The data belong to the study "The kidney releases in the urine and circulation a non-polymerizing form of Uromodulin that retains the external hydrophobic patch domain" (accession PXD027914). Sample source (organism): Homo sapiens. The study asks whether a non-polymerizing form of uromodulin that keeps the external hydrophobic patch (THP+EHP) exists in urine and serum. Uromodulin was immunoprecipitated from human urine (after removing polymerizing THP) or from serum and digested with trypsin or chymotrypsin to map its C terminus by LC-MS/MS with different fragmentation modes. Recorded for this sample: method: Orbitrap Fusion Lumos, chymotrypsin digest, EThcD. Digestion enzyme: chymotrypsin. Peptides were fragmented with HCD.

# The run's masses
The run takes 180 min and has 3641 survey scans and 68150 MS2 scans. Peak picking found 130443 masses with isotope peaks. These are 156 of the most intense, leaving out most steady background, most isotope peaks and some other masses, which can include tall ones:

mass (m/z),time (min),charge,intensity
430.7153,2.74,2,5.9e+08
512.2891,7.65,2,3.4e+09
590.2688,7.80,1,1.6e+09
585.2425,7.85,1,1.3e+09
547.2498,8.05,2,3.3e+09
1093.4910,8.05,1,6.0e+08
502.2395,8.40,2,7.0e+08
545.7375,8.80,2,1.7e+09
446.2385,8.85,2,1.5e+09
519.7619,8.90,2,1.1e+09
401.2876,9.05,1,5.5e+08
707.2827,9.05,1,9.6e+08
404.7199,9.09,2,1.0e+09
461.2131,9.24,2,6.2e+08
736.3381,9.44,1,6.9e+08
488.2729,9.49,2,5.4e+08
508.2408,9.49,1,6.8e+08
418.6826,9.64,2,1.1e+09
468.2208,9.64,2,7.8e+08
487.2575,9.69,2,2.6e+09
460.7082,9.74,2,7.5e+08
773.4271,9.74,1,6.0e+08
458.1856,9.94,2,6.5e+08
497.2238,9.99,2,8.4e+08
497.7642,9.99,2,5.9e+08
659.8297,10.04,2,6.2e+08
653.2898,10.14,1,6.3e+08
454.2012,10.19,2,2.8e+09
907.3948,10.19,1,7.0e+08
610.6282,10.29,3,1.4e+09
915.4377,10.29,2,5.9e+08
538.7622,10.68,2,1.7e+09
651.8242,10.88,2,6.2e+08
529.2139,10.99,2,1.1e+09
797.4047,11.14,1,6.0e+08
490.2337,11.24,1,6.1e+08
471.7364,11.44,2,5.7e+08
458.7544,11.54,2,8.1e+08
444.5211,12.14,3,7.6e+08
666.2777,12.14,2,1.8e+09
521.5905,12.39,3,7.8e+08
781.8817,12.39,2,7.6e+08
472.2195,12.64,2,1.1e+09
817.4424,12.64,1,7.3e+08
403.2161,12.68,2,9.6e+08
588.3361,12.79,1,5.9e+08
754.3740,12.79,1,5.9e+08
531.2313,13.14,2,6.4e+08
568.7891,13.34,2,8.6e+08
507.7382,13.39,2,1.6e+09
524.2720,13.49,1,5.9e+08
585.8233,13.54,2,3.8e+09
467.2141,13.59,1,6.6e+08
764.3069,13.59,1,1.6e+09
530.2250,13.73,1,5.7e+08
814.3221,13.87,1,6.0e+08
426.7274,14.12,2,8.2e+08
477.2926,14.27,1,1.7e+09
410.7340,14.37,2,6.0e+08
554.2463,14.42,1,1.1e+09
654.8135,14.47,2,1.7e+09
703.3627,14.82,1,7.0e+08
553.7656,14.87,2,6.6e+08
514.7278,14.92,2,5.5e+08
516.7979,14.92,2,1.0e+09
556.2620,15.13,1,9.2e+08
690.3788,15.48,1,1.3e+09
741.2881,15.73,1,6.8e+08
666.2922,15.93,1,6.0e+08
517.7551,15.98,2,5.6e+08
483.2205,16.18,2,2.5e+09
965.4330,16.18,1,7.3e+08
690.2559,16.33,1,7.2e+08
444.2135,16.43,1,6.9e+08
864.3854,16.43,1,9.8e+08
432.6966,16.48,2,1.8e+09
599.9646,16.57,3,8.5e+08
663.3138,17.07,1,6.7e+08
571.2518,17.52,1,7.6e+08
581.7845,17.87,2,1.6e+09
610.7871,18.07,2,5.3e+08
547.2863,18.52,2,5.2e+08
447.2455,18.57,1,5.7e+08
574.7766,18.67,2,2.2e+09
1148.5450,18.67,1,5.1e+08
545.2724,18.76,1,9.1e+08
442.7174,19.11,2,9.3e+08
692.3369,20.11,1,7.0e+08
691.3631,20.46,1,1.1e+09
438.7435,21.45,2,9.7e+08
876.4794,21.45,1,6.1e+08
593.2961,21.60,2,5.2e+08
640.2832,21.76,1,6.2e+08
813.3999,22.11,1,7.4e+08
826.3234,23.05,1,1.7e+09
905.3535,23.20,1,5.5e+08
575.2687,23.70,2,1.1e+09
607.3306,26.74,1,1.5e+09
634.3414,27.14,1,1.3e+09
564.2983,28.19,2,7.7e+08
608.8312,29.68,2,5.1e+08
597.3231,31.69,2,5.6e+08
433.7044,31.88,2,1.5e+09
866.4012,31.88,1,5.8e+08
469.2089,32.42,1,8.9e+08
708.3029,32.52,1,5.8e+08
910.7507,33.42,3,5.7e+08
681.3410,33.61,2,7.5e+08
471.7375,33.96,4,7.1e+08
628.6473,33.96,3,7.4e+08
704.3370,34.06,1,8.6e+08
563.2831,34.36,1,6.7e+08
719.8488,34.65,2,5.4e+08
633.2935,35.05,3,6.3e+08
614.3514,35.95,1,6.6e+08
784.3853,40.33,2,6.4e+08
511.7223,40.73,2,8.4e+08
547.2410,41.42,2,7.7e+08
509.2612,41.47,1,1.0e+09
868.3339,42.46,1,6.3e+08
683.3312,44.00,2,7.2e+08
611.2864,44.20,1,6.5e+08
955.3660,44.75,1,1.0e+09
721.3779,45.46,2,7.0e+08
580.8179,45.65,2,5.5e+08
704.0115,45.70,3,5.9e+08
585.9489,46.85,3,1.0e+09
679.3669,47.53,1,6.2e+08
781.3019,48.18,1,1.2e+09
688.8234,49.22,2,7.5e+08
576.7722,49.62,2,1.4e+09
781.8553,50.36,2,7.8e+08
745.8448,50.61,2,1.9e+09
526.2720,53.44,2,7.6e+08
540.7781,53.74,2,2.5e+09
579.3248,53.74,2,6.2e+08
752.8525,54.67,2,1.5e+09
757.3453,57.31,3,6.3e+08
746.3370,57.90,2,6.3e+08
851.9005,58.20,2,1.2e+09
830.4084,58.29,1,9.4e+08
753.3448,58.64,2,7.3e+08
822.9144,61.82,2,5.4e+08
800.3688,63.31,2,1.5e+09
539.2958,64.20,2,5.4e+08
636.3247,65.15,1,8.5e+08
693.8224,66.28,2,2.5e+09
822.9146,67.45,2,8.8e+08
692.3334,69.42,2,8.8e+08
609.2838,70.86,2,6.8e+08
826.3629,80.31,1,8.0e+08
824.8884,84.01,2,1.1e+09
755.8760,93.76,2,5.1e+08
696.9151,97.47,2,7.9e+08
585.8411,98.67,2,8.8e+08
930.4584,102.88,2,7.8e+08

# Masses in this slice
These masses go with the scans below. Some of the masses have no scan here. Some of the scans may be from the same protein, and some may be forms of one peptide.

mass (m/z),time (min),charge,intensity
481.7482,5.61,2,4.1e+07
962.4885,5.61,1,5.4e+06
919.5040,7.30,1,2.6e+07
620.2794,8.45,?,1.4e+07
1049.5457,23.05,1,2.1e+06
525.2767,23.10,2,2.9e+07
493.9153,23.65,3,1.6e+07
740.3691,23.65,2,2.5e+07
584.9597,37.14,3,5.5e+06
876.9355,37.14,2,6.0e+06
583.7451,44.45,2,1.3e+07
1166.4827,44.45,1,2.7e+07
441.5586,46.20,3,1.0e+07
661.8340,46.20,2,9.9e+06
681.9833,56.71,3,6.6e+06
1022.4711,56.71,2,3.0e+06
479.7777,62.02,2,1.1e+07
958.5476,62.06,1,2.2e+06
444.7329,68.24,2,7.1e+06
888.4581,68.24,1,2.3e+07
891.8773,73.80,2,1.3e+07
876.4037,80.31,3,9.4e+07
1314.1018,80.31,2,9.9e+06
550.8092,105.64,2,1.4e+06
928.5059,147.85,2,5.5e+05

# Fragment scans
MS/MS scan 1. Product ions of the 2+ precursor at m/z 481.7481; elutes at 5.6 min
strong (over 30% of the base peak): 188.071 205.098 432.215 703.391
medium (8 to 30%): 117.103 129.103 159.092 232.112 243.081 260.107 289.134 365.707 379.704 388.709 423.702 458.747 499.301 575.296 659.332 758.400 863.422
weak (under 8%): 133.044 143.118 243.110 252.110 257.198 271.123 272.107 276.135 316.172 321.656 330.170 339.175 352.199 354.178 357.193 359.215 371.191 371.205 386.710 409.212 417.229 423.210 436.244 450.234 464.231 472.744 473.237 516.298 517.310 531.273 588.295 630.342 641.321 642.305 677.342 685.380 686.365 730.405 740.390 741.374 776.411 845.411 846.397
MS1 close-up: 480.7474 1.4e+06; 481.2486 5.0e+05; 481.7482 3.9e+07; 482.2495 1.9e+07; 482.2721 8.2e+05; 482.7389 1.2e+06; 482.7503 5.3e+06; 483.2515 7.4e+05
Matched peaks:
205.098,y1
276.135,y2
575.296,y5
703.391,y6
352.199,y6^2+
863.422,y7
432.215,y7^2+
260.107,b2
516.298,b4
630.342,b5
758.400,b7
379.704,b7^2+
686.365,y6-NH3
846.397,y7-NH3
423.702,y7-NH3^2+
740.390,b7-H2O
741.374,b7-NH3
371.191,b7-NH3^2+
232.112,a2
730.405,a7
472.744,precursor-H2O^2+
473.237,precursor-NH3^2+
243.110,int. NGA
257.198,int. KK
289.134,int. C(cam)K
371.205,int. KNGA
417.229,int. C(cam)KK
531.273,int. C(cam)KKN
133.044,imm. C(cam)
159.092,imm. W
Ranked matches:
#1 VC(cam)KKNGAW	near certain

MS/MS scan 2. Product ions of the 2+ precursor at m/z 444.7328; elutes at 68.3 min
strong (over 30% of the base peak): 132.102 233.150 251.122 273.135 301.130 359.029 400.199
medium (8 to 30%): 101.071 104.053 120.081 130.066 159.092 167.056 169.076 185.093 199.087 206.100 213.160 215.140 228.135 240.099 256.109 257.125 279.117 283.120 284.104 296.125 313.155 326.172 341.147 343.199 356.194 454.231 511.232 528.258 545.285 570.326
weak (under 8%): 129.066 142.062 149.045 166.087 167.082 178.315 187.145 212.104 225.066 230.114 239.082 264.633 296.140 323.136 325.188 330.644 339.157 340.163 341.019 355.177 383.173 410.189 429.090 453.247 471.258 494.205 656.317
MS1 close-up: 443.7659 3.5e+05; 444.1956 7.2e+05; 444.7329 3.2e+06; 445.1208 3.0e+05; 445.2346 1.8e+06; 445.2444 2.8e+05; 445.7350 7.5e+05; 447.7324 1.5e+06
Matched peaks:
132.102,y1
233.150,y2
301.130,b2
400.199,b3
528.258,b4
656.317,b5
215.140,y2-H2O
343.199,y3-H2O
471.258,y4-H2O
570.326,y5-H2O
283.120,b2-H2O
284.104,b2-NH3
383.173,b3-NH3
511.232,b4-NH3
273.135,a2
212.104,int. QT-H2O
228.135,int. VQ
230.114,int. QT
257.125,int. QQ
356.194,int. VQQ
101.071,imm. Q
159.092,imm. W
Ranked matches:
#1 NWVQQTL	near certain

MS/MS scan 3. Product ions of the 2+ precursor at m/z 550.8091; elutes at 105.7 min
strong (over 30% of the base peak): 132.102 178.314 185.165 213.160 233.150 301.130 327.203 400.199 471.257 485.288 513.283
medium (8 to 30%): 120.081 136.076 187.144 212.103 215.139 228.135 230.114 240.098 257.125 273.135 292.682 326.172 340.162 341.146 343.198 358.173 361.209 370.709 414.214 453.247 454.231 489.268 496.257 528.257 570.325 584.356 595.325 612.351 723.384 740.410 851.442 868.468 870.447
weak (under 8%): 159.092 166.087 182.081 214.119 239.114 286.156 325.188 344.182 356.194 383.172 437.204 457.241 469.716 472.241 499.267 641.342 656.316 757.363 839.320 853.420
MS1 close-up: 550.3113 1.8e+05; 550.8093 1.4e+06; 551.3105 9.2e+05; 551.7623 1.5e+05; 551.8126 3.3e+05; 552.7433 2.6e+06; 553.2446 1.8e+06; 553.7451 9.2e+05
Relative to scan 2, this peptide measures about 212.15 Da heavier. The peaks in common include scan 2's y1 and y2. Shifted by that mass: that scan's b2 to 513.283 (b4 here), b3 to 612.351 (b5 here), b4 to 740.410 (b6 here), b5 to 868.468 (b7 here).
Matched peaks:
132.102,y1
233.150,y2
361.209,y3
489.268,y4
213.160,b2
327.203,b3
513.283,b4
612.351,b5
740.410,b6
868.468,b7
215.139,y2-H2O
343.198,y3-H2O
344.182,y3-NH3
471.257,y4-H2O
472.241,y4-NH3
570.325,y5-H2O
870.447,y7-H2O
496.257,b4-NH3
595.325,b5-NH3
723.384,b6-NH3
851.442,b7-NH3
185.165,a2
485.288,a4
584.356,a5
212.103,int. QT-H2O
214.119,int. VN
228.135,int. VQ
230.114,int. QT
257.125,int. QQ
273.135,int. NW-CO
286.156,int. WV
301.130,int. NW
340.162,int. QQT-H2O
356.194,int. VQQ
358.173,int. QQT
400.199,int. VNW
414.214,int. WVQ
457.241,int. VQQT
499.267,int. VNWV
528.257,int. NWVQ
159.092,imm. W
Ranked matches:
#1 LVNWVQQTL	near certain

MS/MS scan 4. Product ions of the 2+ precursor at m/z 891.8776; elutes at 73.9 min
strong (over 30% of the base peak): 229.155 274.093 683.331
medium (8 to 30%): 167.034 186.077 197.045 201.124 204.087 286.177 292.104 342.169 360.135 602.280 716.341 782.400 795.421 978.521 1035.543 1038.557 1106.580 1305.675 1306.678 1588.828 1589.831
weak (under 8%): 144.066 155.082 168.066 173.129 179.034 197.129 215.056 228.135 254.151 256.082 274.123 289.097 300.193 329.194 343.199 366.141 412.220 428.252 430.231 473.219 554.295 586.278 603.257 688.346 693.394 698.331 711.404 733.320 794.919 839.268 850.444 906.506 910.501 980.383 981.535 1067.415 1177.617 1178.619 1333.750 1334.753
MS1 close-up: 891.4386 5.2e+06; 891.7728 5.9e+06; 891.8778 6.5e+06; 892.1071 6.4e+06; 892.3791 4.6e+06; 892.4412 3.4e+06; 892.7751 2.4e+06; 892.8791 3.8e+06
Matched peaks:
229.155,y2
286.177,y3
343.199,y4
430.231,y5
602.280,y7
733.320,y8
980.383,y10
1067.415,y11
274.123,b2
473.219,b5
716.341,b8
412.220,y5-H2O
698.331,b8-H2O
688.346,a8
289.097,int. C(cam)AG
360.135,int. C(cam)AGA
Ranked matches:
#1 IC(cam)AGASGVSSC(cam)MGDSGGPL	near certain

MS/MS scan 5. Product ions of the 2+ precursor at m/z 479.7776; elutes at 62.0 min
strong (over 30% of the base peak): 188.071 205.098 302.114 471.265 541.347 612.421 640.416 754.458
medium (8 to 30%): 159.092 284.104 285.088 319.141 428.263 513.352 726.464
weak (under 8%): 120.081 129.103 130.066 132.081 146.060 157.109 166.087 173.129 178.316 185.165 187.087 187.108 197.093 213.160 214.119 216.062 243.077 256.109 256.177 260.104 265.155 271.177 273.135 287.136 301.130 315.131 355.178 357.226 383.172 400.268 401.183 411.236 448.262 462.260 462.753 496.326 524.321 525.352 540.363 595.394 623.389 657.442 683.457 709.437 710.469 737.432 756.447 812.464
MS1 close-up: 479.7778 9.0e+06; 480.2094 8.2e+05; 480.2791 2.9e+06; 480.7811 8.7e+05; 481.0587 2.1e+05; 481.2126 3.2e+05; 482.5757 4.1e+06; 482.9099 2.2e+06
Matched peaks:
205.098,y1
319.141,y2
256.177,b2
357.226,b3
428.263,b4
541.347,b5
271.177,b5^2+
640.416,b6
754.458,b7
187.087,y1-H2O
301.130,y2-H2O
302.114,y2-NH3
401.183,y3-NH3
411.236,b4-NH3
524.321,b5-NH3
623.389,b6-NH3
737.432,b7-NH3
400.268,a4
513.352,a5
612.421,a6
726.464,a7
471.265,precursor-NH3^2+
185.165,int. LV-CO
213.160,int. LV
214.119,int. VN
159.092,imm. W
Ranked matches:
#1 RVTALVNW	near certain

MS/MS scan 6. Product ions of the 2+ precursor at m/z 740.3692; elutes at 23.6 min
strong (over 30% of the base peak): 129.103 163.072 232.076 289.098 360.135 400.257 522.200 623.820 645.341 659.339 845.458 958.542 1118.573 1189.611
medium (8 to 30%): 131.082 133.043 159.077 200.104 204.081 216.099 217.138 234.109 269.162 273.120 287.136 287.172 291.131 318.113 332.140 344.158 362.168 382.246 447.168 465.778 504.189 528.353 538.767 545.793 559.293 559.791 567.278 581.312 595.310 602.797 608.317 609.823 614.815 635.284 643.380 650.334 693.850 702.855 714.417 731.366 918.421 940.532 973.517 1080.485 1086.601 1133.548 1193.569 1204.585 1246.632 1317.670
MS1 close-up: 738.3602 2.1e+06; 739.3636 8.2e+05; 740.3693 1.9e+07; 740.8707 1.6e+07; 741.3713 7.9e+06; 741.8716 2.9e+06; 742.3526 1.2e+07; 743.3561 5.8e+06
Matched peaks:
163.072,y2
234.109,y3
291.131,y4
362.168,y5
522.200,y6
635.284,y7
1080.485,y11
1193.569,y12
159.077,b2
287.172,b3
400.257,b4
528.353,b5
643.380,b6
714.417,b7
845.458,b8
958.542,b9
1118.573,b10
559.791,b10^2+
1189.611,b11
595.310,b11^2+
1246.632,b12
623.820,b12^2+
1317.670,b13
659.339,b13^2+
702.855,b14^2+
216.099,y3-H2O
273.120,y4-H2O
344.158,y5-H2O
504.189,y6-H2O
269.162,b3-H2O
382.246,b4-H2O
940.532,b9-H2O
614.815,b12-H2O^2+
650.334,b13-H2O^2+
693.850,b14-H2O^2+
131.082,a2
731.366,precursor-H2O^2+
200.104,int. AGA
204.081,int. C(cam)A-CO
232.076,int. C(cam)A
287.136,int. AGAS
289.098,int. C(cam)AG
318.113,int. DAM
360.135,int. C(cam)AGA
133.043,imm. C(cam)
Ranked matches:
#1 GTKIKDAMIC(cam)AGASG	near certain

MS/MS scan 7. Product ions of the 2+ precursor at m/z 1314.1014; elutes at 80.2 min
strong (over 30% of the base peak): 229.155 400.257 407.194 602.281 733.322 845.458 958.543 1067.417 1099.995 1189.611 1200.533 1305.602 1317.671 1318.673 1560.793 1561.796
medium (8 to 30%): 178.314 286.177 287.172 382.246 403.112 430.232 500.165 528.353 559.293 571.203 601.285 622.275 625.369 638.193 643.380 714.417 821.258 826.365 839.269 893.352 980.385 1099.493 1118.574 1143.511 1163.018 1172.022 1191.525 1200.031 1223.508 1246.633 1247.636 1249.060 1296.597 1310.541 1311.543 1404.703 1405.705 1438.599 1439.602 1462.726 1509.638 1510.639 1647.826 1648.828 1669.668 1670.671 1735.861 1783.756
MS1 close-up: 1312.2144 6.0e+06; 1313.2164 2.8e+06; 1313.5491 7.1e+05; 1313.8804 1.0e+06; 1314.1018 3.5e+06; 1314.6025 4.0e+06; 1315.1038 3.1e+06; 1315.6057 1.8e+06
Against scan 4, this peptide measures about 844.45 Da heavier. Shared peaks include that scan's y2, y3, y5, y7, y8, y10 and y11. Shifted by that mass: scan 4's b2 to 1118.574 (b10 here), b5 to 1317.671 (b13 here), b8 to 1560.793 (b16 here).
Matched peaks:
229.155,y2
286.177,y3
430.232,y5
602.281,y7
733.322,y8
893.352,y9
980.385,y10
1067.417,y11
1223.508,y13
1310.541,y14
1438.599,y16
1509.638,y17
1669.668,y18
287.172,b3
400.257,b4
528.353,b5
643.380,b6
714.417,b7
845.458,b8
958.543,b9
1118.574,b10
1189.611,b11
1246.633,b12
1317.671,b13
1404.703,b14
1560.793,b16
1647.826,b17
1099.493,b22^2+
1200.031,b25^2+
382.246,b4-H2O
625.369,b6-H2O
1163.018,b24-NH3^2+
1191.525,b25-NH3^2+
1305.602,precursor-NH3^2+
1247.636,b12 M+1
1311.543,y14 M+1
1318.673,b13 M+1
1405.705,b14 M+1
1439.602,y16 M+1
1510.639,y17 M+1
1561.796,b16 M+1
1648.828,b17 M+1
1670.671,y18 M+1
Ranked matches:
#1 GTKIKDAMIC(cam)AGASGVSSC(cam)MGDSGGPL	near certain

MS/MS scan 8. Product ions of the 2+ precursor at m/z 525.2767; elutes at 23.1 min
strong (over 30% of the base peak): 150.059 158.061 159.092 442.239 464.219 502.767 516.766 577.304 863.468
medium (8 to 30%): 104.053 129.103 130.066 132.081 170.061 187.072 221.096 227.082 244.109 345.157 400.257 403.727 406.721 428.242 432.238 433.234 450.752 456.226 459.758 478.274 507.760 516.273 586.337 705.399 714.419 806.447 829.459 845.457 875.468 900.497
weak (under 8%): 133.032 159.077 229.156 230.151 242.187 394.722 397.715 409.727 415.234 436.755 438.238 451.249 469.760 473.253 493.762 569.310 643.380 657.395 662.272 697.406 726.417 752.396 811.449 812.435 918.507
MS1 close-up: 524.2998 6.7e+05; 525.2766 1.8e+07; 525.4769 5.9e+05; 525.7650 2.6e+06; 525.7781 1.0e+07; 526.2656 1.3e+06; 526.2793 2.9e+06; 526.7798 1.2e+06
Matched peaks:
150.059,y1
221.096,y2
464.219,y4
577.304,y5
705.399,y6
806.447,y7
403.727,y7^2+
863.468,y8
432.238,y8^2+
244.109,b2
345.157,b3
473.253,b4
586.337,b5
829.459,b7
415.234,b7^2+
900.497,b8
450.752,b8^2+
394.722,y7-H2O^2+
845.457,y8-H2O
456.226,b4-NH3
569.310,b5-NH3
697.406,b6-NH3
811.449,b7-H2O
812.435,b7-NH3
406.721,b7-NH3^2+
442.239,b8-NH3^2+
516.273,precursor-H2O^2+
516.766,precursor-NH3^2+
159.077,int. GT
187.072,int. DA
230.151,int. TK
242.187,int. KI
400.257,int. GTKI
104.053,imm. M
159.092,imm. W
Ranked matches:
#1 WGTKIKDAM	near certain

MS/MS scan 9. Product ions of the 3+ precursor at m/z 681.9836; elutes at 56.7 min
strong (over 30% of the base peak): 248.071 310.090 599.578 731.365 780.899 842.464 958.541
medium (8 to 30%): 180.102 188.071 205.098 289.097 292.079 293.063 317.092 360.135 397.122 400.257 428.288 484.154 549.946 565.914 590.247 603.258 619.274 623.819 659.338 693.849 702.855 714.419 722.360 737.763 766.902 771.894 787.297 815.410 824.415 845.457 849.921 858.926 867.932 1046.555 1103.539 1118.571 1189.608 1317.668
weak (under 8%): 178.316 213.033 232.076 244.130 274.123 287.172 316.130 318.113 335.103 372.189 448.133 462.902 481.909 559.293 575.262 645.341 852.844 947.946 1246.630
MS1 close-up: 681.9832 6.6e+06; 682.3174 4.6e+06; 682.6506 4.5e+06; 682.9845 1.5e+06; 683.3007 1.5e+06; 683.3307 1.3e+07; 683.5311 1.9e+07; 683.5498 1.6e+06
Compared with scan 6, the neutral mass is about 564.21 Da heavier. Recurring here: scan 6's b9, b10, b11, b12, b12^2+, b13, b13^2+ and b14^2+.
Matched peaks:
310.090,y2
397.122,y3
484.154,y4
287.172,b3
400.257,b4
714.419,b7
845.457,b8
958.541,b9
1118.571,b10
1189.608,b11
1246.630,b12
623.819,b12^2+
1317.668,b13
659.338,b13^2+
702.855,b14^2+
731.365,b15^2+
780.899,b16^2+
824.415,b17^2+
867.932,b18^2+
947.946,b19^2+
292.079,y2-H2O
693.849,b14-H2O^2+
722.360,b15-H2O^2+
771.894,b16-H2O^2+
815.410,b17-H2O^2+
858.926,b18-H2O^2+
232.076,int. C(cam)A
244.130,int. KD
248.071,int. SC(cam)
274.123,int. IC(cam)
289.097,int. C(cam)AG
317.092,int. SSC(cam)-H2O
318.113,int. DAM
335.103,int. SSC(cam)
360.135,int. C(cam)AGA
Ranked matches:
#1 GTKIKDAMIC(cam)AGASGVSSC(cam)M	near certain

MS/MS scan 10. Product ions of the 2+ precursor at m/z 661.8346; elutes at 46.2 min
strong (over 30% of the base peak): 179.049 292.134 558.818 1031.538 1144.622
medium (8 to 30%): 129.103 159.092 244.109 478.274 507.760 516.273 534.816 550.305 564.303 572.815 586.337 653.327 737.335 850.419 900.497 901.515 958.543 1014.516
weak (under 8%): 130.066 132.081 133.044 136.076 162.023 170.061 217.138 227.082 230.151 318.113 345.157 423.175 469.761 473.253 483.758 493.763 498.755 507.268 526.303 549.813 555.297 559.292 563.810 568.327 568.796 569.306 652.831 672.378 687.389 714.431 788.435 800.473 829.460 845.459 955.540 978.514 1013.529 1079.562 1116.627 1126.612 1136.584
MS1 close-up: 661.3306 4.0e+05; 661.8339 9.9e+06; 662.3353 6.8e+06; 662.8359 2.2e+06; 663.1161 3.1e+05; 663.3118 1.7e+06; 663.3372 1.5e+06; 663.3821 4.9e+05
Compared with scan 8, this peptide measures about 273.12 Da heavier. Recurring here: scan 8's b2, b3, b4, b5, b7 and b8. Shifted by that mass: that scan's y1 to 423.175 (y3 here), y4 to 737.335 (y6 here), y5 to 850.419 (y7 here), y6 to 978.514 (y8 here), y7 to 1079.562 (y9 here).
Matched peaks:
179.049,y1
292.134,y2
423.175,y3
737.335,y6
850.419,y7
978.514,y8
1079.562,y9
1136.584,y10
568.796,y10^2+
244.109,b2
345.157,b3
473.253,b4
586.337,b5
714.431,b6
829.460,b7
900.497,b8
1031.538,b9
516.273,b9^2+
1144.622,b10
572.815,b10^2+
568.327,b5-H2O
569.306,b5-NH3
1013.529,b9-H2O
1014.516,b9-NH3
507.268,b9-H2O^2+
507.760,b9-NH3^2+
1126.612,b10-H2O
563.810,b10-H2O^2+
564.303,b10-NH3^2+
1116.627,a10
652.831,precursor-H2O^2+
653.327,precursor-NH3^2+
230.151,int. TK
318.113,int. DAM
133.044,imm. C(cam)
159.092,imm. W
Ranked matches:
#1 WGTKIKDAMIC(cam)	near certain

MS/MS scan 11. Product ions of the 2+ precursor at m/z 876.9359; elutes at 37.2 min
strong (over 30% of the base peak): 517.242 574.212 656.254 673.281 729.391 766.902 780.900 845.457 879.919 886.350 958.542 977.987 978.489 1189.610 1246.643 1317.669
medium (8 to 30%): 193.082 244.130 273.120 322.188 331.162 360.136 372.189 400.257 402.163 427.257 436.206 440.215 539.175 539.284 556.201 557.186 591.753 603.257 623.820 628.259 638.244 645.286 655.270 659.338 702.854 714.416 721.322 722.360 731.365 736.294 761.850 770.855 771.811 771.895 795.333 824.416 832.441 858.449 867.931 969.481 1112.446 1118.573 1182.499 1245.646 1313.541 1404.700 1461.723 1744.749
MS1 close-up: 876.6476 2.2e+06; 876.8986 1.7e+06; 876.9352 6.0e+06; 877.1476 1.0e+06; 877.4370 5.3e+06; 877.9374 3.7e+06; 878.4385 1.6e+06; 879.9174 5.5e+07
Against scan 6, this peptide measures about 273.13 Da heavier. Shared peaks include scan 6's b9, b10, b11, b12, b12^2+, b13, b13^2+ and b14^2+. Shifted by that mass: scan 6's y2 to 436.206 (y5 here), y6 to 795.333 (y9 here).
Matched peaks:
193.082,y2
436.206,y5
795.333,y9
400.257,b4
714.416,b7
845.457,b8
958.542,b9
1118.573,b10
1189.610,b11
1246.643,b12
623.820,b12^2+
1317.669,b13
659.338,b13^2+
1404.700,b14
702.854,b14^2+
1461.723,b15
731.365,b15^2+
780.900,b16^2+
824.416,b17^2+
331.162,y4-H2O
722.360,b15-H2O^2+
771.895,b16-H2O^2+
867.931,precursor-H2O^2+
244.130,int. SGV
273.120,int. GASG
360.136,int. C(cam)AGA
Ranked matches:
#1 GTKIKDAMIC(cam)AGASGVSS	near certain

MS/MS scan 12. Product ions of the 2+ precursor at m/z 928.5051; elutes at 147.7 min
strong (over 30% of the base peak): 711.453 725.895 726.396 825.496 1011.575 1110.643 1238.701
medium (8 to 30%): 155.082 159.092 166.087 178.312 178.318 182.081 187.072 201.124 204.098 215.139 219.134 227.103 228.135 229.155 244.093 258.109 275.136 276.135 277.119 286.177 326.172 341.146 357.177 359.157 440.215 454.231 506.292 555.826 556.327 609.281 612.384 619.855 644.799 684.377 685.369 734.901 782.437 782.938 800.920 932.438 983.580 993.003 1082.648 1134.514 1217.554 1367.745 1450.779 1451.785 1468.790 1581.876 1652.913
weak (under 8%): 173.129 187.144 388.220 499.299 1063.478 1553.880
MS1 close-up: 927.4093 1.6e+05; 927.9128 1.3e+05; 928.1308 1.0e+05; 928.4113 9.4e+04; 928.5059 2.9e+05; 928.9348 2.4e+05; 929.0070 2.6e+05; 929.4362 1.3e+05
Matched peaks:
204.098,y2
275.136,y3
388.220,y4
499.299,b5
612.384,b6
711.453,b7
825.496,b8
1011.575,b9
506.292,b9^2+
1110.643,b10
555.826,b10^2+
1238.701,b11
619.855,b11^2+
1367.745,b12
684.377,b12^2+
1468.790,b13
734.901,b13^2+
1581.876,b14
1652.913,b15
187.072,y2-NH3
258.109,y3-NH3
1450.779,b13-H2O
725.895,b13-H2O^2+
782.437,b14-H2O^2+
983.580,a9
1082.648,a10
1553.880,a14
173.129,int. VT-CO
187.144,int. TL-CO
201.124,int. VT
215.139,int. TL
228.135,int. VQ
286.177,int. TAL
341.146,int. QQ(deam)T-H2O
357.177,int. VQQ(deam)
359.157,int. QQ(deam)T
159.092,imm. W
556.327,b10^2+ M+1
726.396,b13-H2O^2+ M+1
782.938,b14-H2O^2+ M+1
1451.785,b13-H2O M+1
Ranked matches:
#1 ARVTALVNWVQQ(deam)TLAAN	near certain

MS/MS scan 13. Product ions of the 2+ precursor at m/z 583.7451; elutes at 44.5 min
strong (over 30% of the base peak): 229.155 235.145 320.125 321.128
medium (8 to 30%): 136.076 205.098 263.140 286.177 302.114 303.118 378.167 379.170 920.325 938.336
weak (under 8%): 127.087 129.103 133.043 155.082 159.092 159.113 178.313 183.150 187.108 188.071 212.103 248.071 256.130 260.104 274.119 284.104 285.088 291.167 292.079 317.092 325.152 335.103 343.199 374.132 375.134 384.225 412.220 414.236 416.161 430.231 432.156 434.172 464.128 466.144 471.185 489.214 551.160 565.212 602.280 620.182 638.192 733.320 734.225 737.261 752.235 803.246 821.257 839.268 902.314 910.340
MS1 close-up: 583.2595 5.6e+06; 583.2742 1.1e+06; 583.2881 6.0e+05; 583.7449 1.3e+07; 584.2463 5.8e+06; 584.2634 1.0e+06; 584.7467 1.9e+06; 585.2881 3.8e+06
Compared with scan 4, this peptide measures about 616.27 Da lighter. The peaks in common include that scan's y2, y3, y4, y5, y7 and y8.
Matched peaks:
229.155,y2
286.177,y3
343.199,y4
430.231,y5
602.280,y7
733.320,y8
187.108,b2
434.172,b4
565.212,b5
737.261,b7
938.336,b10
412.220,y5-H2O
256.130,b3-H2O
416.161,b4-H2O
920.325,b10-H2O
159.113,a2
910.340,a10
212.103,int. GGP
317.092,int. SSC(cam)-H2O
335.103,int. SSC(cam)
464.128,int. C(cam)MGD
466.144,int. SSC(cam)M
133.043,imm. C(cam)
Ranked matches:
#1 VSSC(cam)MGDSGGPL	near certain

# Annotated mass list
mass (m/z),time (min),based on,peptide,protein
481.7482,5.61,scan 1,VC(cam)KKNGAW,"Chymotrypsinogen A (P00766) of Bos taurus, a contaminant"
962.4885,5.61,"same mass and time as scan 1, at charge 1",VC(cam)KKNGAW,"Chymotrypsinogen A (P00766) of Bos taurus, a contaminant"
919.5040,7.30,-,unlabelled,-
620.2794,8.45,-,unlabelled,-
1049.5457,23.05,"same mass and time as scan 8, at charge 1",WGTKIKDAM,"Chymotrypsinogen A (P00766) of Bos taurus, a contaminant"
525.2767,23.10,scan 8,WGTKIKDAM,"Chymotrypsinogen A (P00766) of Bos taurus, a contaminant"
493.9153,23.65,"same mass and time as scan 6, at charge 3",GTKIKDAMIC(cam)AGASG,"Chymotrypsinogen A (P00766) of Bos taurus, a contaminant"
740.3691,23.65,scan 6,GTKIKDAMIC(cam)AGASG,"Chymotrypsinogen A (P00766) of Bos taurus, a contaminant"
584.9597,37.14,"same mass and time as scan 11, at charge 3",GTKIKDAMIC(cam)AGASGVSS,"Chymotrypsinogen A (P00766) of Bos taurus, a contaminant"
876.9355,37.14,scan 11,GTKIKDAMIC(cam)AGASGVSS,"Chymotrypsinogen A (P00766) of Bos taurus, a contaminant"
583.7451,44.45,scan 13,VSSC(cam)MGDSGGPL,"Chymotrypsinogen A (P00766) of Bos taurus (or a close relative), a contaminant"
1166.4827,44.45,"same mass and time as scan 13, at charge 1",VSSC(cam)MGDSGGPL,"Chymotrypsinogen A (P00766) of Bos taurus (or a close relative), a contaminant"
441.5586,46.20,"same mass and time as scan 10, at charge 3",WGTKIKDAMIC(cam),"Chymotrypsinogen A (P00766) of Bos taurus, a contaminant"
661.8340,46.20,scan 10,WGTKIKDAMIC(cam),"Chymotrypsinogen A (P00766) of Bos taurus, a contaminant"
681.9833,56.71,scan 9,GTKIKDAMIC(cam)AGASGVSSC(cam)M,"Chymotrypsinogen A (P00766) of Bos taurus, a contaminant"
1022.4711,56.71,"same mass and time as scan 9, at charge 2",GTKIKDAMIC(cam)AGASGVSSC(cam)M,"Chymotrypsinogen A (P00766) of Bos taurus, a contaminant"
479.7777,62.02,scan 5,RVTALVNW,"Chymotrypsinogen A (P00766) of Bos taurus, a contaminant"
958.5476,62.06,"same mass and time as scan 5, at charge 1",RVTALVNW,"Chymotrypsinogen A (P00766) of Bos taurus, a contaminant"
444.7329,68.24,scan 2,NWVQQTL,"Chymotrypsinogen A (P00766) of Bos taurus, a contaminant"
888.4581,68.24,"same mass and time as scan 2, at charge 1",NWVQQTL,"Chymotrypsinogen A (P00766) of Bos taurus, a contaminant"
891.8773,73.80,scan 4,IC(cam)AGASGVSSC(cam)MGDSGGPL,"Chymotrypsinogen A (P00766) of Bos taurus (or a close relative), a contaminant"
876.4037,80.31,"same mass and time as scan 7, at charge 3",GTKIKDAMIC(cam)AGASGVSSC(cam)MGDSGGPL,"Chymotrypsinogen A (P00766) of Bos taurus, a contaminant"
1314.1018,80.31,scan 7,GTKIKDAMIC(cam)AGASGVSSC(cam)MGDSGGPL,"Chymotrypsinogen A (P00766) of Bos taurus, a contaminant"
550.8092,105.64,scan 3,LVNWVQQTL,"Chymotrypsinogen A (P00766) of Bos taurus, a contaminant"
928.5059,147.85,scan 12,ARVTALVNWVQQ(deam)TLAAN,"Chymotrypsinogen A (P00766) of Bos taurus, a contaminant"

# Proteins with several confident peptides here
- Scans 1, 2, 3, 4, 5, 6, 7, 8, 9, 10, 11, 12 and 13: 13 peptides of Chymotrypsinogen A (P00766, Bos taurus), a common contaminant. These scans cover residues 172-207 and 229-245 of its 245 residues. 2 of the peptides could also come from a close relative.